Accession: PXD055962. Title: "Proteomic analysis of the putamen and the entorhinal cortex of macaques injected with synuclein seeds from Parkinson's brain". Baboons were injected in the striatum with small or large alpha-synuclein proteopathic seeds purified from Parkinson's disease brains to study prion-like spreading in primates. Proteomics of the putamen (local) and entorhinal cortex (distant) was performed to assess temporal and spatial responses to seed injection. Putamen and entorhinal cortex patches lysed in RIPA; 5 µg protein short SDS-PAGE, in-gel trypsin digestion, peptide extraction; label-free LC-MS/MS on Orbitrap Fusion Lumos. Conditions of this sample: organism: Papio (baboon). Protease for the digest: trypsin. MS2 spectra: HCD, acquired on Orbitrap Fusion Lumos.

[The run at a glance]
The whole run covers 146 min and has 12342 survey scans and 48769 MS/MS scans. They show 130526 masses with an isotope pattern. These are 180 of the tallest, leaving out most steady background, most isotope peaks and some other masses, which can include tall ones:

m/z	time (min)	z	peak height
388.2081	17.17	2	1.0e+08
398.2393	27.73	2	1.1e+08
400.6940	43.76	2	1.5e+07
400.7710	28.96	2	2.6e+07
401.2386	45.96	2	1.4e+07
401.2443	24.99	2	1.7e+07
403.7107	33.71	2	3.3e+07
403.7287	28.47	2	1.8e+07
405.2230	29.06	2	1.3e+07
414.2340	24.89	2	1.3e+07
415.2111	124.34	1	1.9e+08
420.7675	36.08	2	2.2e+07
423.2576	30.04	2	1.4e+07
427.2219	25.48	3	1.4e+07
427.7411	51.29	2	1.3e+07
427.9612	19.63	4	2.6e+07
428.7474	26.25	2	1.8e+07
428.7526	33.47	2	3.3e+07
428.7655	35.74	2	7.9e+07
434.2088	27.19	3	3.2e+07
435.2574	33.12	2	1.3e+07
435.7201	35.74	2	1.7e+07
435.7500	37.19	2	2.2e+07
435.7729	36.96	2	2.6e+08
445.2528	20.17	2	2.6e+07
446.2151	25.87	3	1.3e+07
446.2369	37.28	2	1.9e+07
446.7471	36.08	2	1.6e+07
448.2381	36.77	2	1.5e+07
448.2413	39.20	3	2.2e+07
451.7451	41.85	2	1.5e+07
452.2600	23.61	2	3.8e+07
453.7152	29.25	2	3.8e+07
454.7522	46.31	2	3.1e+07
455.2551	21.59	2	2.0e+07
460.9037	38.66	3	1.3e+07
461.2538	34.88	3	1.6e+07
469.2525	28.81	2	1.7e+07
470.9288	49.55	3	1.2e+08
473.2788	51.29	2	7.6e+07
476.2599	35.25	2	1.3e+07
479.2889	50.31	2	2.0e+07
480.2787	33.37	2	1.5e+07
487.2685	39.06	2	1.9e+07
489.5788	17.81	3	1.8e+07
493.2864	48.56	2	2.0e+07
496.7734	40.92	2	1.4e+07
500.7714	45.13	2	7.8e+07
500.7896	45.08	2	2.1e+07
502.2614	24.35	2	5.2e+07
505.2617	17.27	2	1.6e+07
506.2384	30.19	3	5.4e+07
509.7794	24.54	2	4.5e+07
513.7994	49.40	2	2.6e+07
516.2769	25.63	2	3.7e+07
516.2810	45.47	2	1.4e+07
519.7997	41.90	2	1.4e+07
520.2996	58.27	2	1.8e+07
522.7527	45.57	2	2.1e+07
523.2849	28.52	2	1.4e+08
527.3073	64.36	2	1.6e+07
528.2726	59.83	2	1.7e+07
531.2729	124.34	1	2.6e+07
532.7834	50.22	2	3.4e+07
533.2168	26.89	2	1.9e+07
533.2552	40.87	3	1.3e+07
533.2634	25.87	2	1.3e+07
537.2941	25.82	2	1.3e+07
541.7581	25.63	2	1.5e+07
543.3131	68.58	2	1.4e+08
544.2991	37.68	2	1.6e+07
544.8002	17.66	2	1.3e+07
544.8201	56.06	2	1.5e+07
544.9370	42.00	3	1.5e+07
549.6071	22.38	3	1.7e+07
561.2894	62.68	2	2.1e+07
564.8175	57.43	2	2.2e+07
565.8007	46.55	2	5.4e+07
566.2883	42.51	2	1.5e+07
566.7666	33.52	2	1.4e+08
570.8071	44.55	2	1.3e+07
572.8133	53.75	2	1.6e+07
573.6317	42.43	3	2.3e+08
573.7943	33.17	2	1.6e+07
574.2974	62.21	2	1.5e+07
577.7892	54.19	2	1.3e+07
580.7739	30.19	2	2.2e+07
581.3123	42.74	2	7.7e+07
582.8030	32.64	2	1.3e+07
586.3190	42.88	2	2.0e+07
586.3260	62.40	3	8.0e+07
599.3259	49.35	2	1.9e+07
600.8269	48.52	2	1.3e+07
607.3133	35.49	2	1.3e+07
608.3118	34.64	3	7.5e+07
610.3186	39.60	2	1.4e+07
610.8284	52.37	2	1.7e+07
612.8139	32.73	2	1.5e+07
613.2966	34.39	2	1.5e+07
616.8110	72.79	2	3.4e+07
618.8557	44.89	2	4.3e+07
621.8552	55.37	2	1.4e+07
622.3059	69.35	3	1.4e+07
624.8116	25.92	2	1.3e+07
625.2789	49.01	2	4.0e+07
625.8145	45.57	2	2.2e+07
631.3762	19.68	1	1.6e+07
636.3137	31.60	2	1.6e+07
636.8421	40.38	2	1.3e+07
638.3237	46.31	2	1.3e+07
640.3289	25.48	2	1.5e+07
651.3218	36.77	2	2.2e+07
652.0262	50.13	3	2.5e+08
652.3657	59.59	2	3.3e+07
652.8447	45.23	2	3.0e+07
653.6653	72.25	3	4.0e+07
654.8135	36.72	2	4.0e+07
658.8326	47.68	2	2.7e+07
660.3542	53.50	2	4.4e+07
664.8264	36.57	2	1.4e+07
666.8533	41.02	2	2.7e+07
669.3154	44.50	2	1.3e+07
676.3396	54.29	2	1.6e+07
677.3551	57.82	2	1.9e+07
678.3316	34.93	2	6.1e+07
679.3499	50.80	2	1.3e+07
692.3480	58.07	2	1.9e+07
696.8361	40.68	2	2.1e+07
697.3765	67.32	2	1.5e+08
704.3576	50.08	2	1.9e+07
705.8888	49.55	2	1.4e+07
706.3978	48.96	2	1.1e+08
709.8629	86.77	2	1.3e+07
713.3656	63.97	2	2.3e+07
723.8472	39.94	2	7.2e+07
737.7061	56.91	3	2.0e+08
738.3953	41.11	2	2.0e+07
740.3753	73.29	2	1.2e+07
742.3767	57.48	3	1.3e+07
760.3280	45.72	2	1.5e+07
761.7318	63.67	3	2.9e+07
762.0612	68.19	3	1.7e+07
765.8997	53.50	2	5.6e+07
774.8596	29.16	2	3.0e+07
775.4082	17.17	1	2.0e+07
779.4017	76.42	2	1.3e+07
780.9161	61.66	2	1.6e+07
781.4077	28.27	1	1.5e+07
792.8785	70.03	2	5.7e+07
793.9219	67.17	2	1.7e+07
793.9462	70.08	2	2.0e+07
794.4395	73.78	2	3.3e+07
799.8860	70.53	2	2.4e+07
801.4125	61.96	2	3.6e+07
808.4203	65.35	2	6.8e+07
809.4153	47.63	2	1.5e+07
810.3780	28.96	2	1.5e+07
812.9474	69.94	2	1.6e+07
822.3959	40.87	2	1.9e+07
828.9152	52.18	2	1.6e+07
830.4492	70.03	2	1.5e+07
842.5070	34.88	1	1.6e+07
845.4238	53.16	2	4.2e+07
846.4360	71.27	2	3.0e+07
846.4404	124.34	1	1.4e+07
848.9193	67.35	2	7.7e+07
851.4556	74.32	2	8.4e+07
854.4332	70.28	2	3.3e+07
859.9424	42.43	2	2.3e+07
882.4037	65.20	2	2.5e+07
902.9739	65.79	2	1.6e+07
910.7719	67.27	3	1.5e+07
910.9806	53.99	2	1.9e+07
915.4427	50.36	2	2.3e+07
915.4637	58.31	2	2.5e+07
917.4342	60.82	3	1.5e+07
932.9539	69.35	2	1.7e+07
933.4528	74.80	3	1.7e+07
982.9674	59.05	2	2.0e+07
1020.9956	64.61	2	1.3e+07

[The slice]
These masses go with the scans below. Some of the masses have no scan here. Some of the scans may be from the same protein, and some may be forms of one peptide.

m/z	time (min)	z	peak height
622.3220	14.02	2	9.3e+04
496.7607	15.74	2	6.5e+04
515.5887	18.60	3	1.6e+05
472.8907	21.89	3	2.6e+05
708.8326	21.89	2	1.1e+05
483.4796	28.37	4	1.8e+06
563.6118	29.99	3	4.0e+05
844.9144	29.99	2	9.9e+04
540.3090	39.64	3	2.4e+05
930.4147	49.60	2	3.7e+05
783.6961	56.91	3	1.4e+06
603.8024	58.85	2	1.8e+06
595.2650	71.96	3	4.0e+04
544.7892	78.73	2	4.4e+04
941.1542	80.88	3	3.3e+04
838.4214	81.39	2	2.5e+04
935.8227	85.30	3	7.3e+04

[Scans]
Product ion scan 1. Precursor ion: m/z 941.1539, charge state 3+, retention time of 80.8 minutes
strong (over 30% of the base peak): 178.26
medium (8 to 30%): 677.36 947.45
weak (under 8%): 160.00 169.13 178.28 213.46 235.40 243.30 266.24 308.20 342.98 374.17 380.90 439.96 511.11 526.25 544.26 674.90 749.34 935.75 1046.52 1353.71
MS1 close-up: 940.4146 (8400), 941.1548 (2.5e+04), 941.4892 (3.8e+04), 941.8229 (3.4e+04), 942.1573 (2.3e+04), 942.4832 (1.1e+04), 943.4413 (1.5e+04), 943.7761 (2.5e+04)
What each peak is: 749.34 y7, 947.45 y9 +PT, 1046.52 y10 +V, 1353.71 y13 +PPL, 677.36 y13^2, 544.26 b5, 526.25 b5-H2O, 308.20 int PPL
Matches: {"ETEALLQSIGISPEPPLVPTPM(+15.99)SPSSK": 0.60}

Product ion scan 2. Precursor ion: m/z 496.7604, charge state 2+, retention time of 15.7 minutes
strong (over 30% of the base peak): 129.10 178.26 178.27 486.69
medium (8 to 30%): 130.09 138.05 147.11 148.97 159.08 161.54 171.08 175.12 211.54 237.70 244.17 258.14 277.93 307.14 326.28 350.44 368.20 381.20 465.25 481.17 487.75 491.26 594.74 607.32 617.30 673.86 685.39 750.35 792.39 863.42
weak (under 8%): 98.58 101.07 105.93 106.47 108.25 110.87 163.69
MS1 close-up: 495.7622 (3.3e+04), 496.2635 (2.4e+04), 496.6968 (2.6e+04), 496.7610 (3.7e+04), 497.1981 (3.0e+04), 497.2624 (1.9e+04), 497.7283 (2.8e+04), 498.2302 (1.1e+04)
What each peak is: 147.11 y1 +K, 244.17 y2 +P, 607.32 y5 +PHE, 368.20 y6^2 +Q, 159.08 b2 +TG, 258.14 b3 +V, 129.10 y1-H2O, 130.09 y1-NH3, 465.25 b5-H2O, 487.75 parent-H2O^2, 101.07 Imm-Q
Matches: {"TGVQPHEPK": 0.95}

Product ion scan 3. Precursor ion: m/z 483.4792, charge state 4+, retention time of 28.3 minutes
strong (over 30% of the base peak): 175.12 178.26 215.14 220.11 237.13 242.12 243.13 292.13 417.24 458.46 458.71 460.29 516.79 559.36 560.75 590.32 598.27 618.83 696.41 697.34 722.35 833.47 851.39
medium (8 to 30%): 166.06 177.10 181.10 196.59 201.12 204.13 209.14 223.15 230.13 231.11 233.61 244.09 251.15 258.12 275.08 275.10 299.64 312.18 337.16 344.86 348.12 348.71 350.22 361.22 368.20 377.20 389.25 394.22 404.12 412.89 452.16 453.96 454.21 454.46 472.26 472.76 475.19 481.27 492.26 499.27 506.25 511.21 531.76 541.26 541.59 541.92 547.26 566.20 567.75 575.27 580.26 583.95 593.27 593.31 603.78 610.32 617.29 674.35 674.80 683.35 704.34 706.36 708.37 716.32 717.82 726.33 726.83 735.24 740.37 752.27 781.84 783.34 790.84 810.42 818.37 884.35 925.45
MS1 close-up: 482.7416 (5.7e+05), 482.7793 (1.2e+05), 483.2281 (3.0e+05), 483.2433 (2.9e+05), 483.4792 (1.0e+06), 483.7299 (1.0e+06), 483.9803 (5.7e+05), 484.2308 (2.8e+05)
What each peak is: 175.12 y1 +R, 389.25 y3 +TI, 460.29 y4 +A, 559.36 y5 +V, 696.41 y6 +H, 348.71 y6^2, 833.47 y7 +H, 417.24 y7^2, 481.27 y8^2 +Q, 516.79 y9^2 +A, 344.86 y9^3, 590.32 y10^2 +F, 618.83 y11^2 +G, 412.89 y11^3, 683.35 y12^2 +E, 740.37 y13^2 +N, 547.26 y14^3 +C(+57.02), 292.13 b2 +YQ, 452.16 b3 +C(+57.02), 566.20 b4 +N, 752.27 b6 +EG, 472.26 y8-H2O^2, 472.76 y8-NH3^2, 610.32 y11-NH3^2, 674.35 y12-H2O^2, 275.10 b2-NH3, 735.24 b6-NH3, 337.16 int AQH, 404.12 int C(+57.02)NE
Matches: {"YQC(+57.02)NEGFAQHHVATIR": 0.99}
Apparently also in the isolation window: VHLENMGSHDIVDGNHR (4+, m/z 483.23): 237.13 b2, 312.18 y2, 350.22 b3, 593.31 b5, 598.27 y5, 697.34 y6, 810.42 y7, 925.45 y8

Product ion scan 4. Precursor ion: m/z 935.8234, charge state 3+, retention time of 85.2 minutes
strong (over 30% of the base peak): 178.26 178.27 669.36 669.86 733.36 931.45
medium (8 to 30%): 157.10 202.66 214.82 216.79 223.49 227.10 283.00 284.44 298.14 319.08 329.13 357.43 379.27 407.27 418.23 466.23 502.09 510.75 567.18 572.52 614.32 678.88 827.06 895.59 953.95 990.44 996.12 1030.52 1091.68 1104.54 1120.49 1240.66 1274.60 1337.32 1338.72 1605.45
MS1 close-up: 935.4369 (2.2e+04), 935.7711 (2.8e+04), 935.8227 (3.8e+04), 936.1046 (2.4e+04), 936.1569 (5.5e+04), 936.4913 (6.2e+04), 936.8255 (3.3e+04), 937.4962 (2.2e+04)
What each peak is: 418.23 y4, 733.36 y7 +PMS, 931.45 y9 +PT, 466.23 y9^2, 1030.52 y10 +V, 1240.66 y12 +PL, 669.36 y13^2 +P, 1338.72 y26^2, 407.27 int PPLV, 669.86 y13^2 13C
Matches: {"ETEALLQSIGISPEPPLVPTPMSPSSK": 0.90}

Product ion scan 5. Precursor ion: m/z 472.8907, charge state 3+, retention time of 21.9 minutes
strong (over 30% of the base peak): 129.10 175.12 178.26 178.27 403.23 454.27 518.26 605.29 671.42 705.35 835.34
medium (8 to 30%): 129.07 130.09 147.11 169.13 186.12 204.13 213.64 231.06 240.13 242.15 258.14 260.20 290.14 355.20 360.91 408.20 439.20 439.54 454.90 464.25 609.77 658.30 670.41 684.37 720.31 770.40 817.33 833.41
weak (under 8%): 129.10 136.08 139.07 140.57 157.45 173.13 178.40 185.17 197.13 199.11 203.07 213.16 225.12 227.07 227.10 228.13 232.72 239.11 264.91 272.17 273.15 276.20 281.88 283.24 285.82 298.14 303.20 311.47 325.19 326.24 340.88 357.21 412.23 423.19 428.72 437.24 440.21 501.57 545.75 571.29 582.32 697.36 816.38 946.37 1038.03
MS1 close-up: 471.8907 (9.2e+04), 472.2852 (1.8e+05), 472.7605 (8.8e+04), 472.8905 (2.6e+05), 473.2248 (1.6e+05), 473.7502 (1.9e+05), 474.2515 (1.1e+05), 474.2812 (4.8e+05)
What each peak is: 175.12 y1 +R, 290.14 y2 +D, 403.23 y3 +L, 518.26 y4 +D, 605.29 y5 +S, 720.31 y6 +D, 835.34 y7 +D, 258.14 b2 +KE, 355.20 b3 +P, 454.27 b4 +V, 582.32 b5 +Q, 697.36 b6 +D, 817.33 y7-H2O, 946.37 y8-NH3, 240.13 b2-H2O, 437.24 b4-NH3, 325.19 int PVQ, 440.21 int PVQD
Matches: {"KEPVQDDSDLDR": 0.99}

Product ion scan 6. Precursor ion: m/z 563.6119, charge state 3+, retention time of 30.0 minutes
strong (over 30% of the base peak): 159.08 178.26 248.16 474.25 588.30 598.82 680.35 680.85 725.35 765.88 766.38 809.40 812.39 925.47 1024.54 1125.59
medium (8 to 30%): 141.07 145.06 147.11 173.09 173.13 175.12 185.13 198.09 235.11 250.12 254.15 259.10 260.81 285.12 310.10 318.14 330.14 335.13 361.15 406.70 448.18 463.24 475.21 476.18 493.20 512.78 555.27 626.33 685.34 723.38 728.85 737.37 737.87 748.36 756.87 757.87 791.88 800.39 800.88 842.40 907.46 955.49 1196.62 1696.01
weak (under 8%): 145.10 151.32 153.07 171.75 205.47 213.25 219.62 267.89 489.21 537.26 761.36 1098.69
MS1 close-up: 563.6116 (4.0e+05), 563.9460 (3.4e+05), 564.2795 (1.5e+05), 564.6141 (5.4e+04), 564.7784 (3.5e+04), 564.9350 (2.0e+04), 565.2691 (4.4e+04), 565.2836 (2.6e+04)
What each peak is: 147.11 y1 +K, 248.16 y2 +T, 474.25 y4 +PE, 588.30 y5 +N, 725.35 y6 +H, 812.39 y7 +S, 406.70 y7^2, 925.47 y8 +I, 463.24 y8^2, 1024.54 y9 +V, 512.78 y9^2, 1125.59 y10 +T, 1196.62 y11 +A, 598.82 y11^2, 680.35 y12^2 +Y, 737.37 y13^2 +N, 765.88 y14^2 +G, 809.40 y15^2 +S, 159.08 b2 +AS, 330.14 b4 +GN, 493.20 b5 +Y, 907.46 y8-H2O, 728.85 y13-NH3^2, 756.87 y14-H2O^2, 800.39 y15-H2O^2, 800.88 y15-NH3^2, 141.07 b2-H2O, 198.09 b3-H2O, 476.18 b5-NH3, 145.06 int SG, 145.10 int AT-CO, 173.09 int AT, 235.11 int YA, 259.10 int SGN, 335.13 int GNY, 680.85 y12^2 13C, 766.38 y14^2 13C
Matches: {"ASGNYATVISHNPETK": 0.99}

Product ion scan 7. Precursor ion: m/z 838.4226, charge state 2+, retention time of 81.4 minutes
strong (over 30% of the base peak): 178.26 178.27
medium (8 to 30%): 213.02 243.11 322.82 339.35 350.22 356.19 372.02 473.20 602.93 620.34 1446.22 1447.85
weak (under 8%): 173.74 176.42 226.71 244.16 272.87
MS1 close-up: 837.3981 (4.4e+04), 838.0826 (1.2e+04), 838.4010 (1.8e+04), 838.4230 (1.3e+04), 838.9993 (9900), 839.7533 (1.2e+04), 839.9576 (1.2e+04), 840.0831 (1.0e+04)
What each peak is: 244.16 y2 +PK, 620.34 y5 +NYV, 356.19 b3 +QQV
Matches: {"QQVARSEEQNYVPK": 0.60}

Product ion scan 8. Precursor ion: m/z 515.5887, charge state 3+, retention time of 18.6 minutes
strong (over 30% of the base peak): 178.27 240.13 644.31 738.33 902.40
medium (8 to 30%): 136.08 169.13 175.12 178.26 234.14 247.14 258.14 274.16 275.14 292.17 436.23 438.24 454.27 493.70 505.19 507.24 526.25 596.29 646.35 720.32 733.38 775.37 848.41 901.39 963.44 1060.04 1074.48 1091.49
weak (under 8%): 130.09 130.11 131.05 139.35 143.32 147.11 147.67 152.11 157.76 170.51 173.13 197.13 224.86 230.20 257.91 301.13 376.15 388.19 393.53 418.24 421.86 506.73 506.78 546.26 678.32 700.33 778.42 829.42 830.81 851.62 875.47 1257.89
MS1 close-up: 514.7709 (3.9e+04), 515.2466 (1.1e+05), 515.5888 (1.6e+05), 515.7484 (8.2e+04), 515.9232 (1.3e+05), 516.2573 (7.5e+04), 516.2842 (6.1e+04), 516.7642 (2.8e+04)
Against scan 5, the neutral mass is about 128.09 Da heavier. The peaks in common include scan 5's b2 and b4. Moved by the same mass: scan 5's y2 to 418.24 (y3 here), y4 to 646.35 (y5 here), y5 to 733.38 (y6 here), y6 to 848.41 (y7 here), y7 to 963.44 (y8 here).
What each peak is: 147.11 y1 +K, 152.11 y2^2 +R, 418.24 y3 +D, 646.35 y5 +DL, 733.38 y6 +S, 848.41 y7 +D, 963.44 y8 +D, 1091.49 y9 +Q, 546.26 y9^2, 644.31 y11^2 +PV, 258.14 b2 +KE, 454.27 b4 +PV, 130.09 y1-NH3, 1074.48 y9-NH3, 240.13 b2-H2O
Matches: {"KEPVQDDSDLDRK": 0.99}

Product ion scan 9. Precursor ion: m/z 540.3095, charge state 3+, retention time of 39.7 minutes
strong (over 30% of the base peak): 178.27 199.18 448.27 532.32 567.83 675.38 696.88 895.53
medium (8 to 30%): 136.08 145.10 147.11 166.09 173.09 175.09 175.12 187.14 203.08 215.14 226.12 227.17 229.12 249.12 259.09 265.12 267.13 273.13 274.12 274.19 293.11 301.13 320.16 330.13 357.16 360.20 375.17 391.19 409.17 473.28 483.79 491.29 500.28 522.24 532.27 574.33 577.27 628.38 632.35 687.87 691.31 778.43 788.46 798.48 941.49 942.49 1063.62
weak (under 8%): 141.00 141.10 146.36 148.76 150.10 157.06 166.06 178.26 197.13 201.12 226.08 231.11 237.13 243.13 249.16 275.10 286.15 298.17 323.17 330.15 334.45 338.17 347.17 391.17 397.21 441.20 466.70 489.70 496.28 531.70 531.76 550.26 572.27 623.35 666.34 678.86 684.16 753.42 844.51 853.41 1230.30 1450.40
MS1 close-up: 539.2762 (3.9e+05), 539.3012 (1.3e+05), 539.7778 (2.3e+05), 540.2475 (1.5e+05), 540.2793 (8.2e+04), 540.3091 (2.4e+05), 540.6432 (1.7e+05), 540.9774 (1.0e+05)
What each peak is: 175.12 y1 +R, 274.19 y2 +V, 500.28 y4 +PE, 628.38 y5 +K, 798.48 y7 +GI, 895.53 y8 +P, 448.27 y8^2, 483.79 y9^2 +A, 1063.62 y10 +P, 532.32 y10^2, 567.83 y11^2 +A, 632.35 y12^2 +E, 696.88 y13^2 +E, 753.42 y14^2 +I, 227.17 b2 +II, 623.35 y12-H2O^2, 687.87 y13-H2O^2, 199.18 a2, 201.12 int EV-CO, 215.14 int IE-CO, 226.12 int APG, 229.12 int EV, 243.13 int IE, 259.09 int EE, 323.17 int PAPG, 330.13 int EEA
Matches: {"IIEEAPAPGIKPEVR": 0.99}

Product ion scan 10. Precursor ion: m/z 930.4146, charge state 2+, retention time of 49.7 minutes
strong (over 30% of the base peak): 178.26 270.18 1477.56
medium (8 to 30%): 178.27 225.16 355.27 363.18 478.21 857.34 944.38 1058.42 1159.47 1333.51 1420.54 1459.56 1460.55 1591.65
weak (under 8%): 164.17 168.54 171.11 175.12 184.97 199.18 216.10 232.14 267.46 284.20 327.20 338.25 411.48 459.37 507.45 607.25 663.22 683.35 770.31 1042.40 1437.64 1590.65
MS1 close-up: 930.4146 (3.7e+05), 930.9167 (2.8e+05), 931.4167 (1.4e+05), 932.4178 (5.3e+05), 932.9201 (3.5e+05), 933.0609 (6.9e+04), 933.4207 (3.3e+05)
What each peak is: 175.12 y1 +R, 232.14 y2 +G, 363.18 y3 +M, 478.21 y4 +D, 607.25 y5 +E, 770.31 y6 +Y, 857.34 y7 +S, 944.38 y8 +S, 1058.42 y9 +N, 1159.47 y10 +T, 1333.51 y11 +C(+71.04), 1420.54 y12 +S, 1477.56 y13 +G, 1590.65 y14 +I, 270.18 b3 +VGL, 1459.56 y13-H2O, 1460.55 y13-NH3, 683.35 b7-H2O, 171.11 int GL, 216.10 int TN, 284.20 int GLI, 1591.65 y14 13C
Matches: {"VGLIGSC(+71.04)TNSSYEDMGR": 0.90}

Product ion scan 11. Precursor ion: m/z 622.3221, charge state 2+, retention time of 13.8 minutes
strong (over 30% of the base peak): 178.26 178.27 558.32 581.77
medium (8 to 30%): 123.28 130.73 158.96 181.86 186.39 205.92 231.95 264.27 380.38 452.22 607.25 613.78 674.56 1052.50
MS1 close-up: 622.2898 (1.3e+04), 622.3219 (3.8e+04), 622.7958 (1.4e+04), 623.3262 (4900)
What each peak is: 558.32 y5
Matches: {"APWSMILESLP": 0.60}

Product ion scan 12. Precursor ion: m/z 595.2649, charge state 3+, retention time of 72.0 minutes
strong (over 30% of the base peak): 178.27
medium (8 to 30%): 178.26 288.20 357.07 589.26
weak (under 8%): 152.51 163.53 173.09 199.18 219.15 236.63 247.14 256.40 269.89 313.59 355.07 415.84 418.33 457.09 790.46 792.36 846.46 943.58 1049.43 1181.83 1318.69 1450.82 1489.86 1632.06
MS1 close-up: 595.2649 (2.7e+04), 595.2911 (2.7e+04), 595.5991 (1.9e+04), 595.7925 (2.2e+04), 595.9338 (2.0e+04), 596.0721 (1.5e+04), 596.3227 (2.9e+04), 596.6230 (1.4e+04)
What each peak is: no ion series assigned
Matches: unknown

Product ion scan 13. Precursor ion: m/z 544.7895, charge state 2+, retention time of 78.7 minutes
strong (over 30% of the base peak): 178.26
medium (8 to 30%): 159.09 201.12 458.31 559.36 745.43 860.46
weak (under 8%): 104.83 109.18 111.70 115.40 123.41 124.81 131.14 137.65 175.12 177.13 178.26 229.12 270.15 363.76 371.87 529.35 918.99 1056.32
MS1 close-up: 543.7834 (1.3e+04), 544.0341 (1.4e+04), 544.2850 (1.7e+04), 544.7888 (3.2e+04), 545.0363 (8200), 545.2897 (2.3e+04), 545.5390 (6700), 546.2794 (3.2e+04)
What each peak is: 175.12 y1 +R, 458.31 y4 +GLL, 559.36 y5 +T, 745.43 y6 +W, 860.46 y7 +D, 229.12 b2 +DL, 201.12 a2, 159.09 Imm-W
Matches: {"DLDWTGLLR": 0.99}

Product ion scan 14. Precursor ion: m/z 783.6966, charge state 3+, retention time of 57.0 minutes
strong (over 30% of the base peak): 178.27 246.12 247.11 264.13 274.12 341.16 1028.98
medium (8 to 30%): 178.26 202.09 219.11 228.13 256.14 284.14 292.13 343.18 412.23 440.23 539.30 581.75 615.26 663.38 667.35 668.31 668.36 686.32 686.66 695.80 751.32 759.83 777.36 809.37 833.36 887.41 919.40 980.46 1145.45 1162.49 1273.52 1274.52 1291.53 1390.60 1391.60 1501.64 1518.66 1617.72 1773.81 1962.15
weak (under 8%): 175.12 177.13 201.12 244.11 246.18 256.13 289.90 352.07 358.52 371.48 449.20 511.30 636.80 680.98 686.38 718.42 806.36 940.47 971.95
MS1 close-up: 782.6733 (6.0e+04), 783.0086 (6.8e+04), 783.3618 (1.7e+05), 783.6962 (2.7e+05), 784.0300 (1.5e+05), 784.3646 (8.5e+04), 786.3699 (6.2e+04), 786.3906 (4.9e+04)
What each peak is: no ion series assigned
Matches: not identified
Some peaks fit a peptide that may have been co-isolated: QYPWGVVQVENENHC(+57.02)DFVK (3+, m/z 783.36): 246.18 y2, 292.13 b2, 668.31 y5, 919.40 y7, 1162.49 y9, 1291.53 y10, 1390.60 y11, 1518.66 y12, 1617.72 y13

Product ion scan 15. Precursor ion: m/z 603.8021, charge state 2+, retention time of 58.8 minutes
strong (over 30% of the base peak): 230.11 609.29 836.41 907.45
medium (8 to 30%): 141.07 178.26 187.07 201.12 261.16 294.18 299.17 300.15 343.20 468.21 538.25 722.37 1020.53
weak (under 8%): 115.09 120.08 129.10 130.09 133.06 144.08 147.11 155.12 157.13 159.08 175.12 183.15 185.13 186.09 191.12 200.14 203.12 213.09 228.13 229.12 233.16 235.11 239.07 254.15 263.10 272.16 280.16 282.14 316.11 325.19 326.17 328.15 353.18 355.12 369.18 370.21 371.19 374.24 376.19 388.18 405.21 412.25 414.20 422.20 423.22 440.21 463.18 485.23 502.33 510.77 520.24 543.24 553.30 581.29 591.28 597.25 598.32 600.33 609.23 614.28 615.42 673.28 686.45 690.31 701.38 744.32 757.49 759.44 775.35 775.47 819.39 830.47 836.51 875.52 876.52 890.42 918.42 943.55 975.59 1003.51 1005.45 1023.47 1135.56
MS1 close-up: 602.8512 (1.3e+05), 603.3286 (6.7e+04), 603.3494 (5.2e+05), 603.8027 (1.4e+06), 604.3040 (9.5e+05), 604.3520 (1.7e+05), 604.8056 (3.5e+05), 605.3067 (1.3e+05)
What each peak is: 147.11 y1 +K, 294.18 y2 +F, 423.22 y3 +E, 538.25 y4 +D, 609.29 y5 +A, 722.37 y6 +L, 836.41 y7 +N, 907.45 y8 +A, 1020.53 y9 +I, 510.77 y9^2, 1135.56 y10 +D, 187.07 b2 +AD, 300.15 b3 +I, 371.19 b4 +A, 485.23 b5 +N, 598.32 b6 +L, 129.10 y1-H2O, 130.09 y1-NH3, 405.21 y3-H2O, 520.24 y4-H2O, 591.28 y5-H2O, 819.39 y7-NH3, 890.42 y8-NH3, 1003.51 y9-NH3, 282.14 b3-H2O, 353.18 b4-H2O, 468.21 b5-NH3, 581.29 b6-NH3, 159.08 a2, 272.16 a3, 343.20 a4, 157.13 int IA-CO, 185.13 int IA, 186.09 int AN, 200.14 int NL-CO, 201.12 int DI-CO, 228.13 int NL, 229.12 int DI, 299.17 int IAN, 316.11 int ADE, 370.21 int ANLA, 412.25 int IANL, 414.20 int DIAN, 463.18 int ADEF, 120.08 Imm-F
Matches: {"ADIANLADEFK": 0.99}
Apparently also in the isolation window: DFLAGGVAAAVSK (2+, m/z 603.33): 263.10 b2, 376.19 b3, 759.44 y9, 830.47 y10, 943.55 y11

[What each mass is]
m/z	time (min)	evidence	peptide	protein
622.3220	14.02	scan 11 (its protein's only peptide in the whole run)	APWSMILESLP (uncertain)	RFX3, if the peptide is right (rests on one peptide)
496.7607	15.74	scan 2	TGVQPHEPK	TECPR1
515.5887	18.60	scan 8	KEPVQDDSDLDRK	DYNC1I1
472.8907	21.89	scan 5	KEPVQDDSDLDR	DYNC1I1
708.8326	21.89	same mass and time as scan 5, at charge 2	KEPVQDDSDLDR	DYNC1I1
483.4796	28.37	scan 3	YQC(+57.02)NEGFAQHHVATIR	NCAN
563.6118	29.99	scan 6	ASGNYATVISHNPETK	RPL8
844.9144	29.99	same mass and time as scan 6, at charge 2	ASGNYATVISHNPETK	RPL8
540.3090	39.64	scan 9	IIEEAPAPGIKPEVR	MCCC1
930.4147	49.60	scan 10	VGLIGSC(+71.04)TNSSYEDMGR	ACO2
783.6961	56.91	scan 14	unassigned	-
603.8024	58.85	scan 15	ADIANLADEFK	ACO2
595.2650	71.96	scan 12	unassigned	-
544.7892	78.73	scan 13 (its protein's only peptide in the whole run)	DLDWTGLLR	MAST1 (rests on one peptide)
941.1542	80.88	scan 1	ETEALLQSIGISPEPPLVPTPM(+15.99)SPSSK (uncertain)	a variant or close relative of DYNC1I1, if the peptide is right
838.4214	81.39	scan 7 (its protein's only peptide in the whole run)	QQVARSEEQNYVPK (uncertain)	CAGE1, if the peptide is right (rests on one peptide)
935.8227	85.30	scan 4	ETEALLQSIGISPEPPLVPTPMSPSSK	a variant or close relative of DYNC1I1

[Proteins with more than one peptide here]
- Scans 4, 5 and 8: 3 peptides of Cytoplasmic dynein 1 intermediate chain 1 (DYNC1I1, A0A8I5N0H5, Papio anubis) or of its close relatives. Scan 1 may belong here too.
- Scans 10 and 15: 2 peptides of Aconitate hydratase, mitochondrial (ACO2, A0A096NKA9, Papio anubis). These scans cover residues 359-369 and 425-441 of its 826 residues.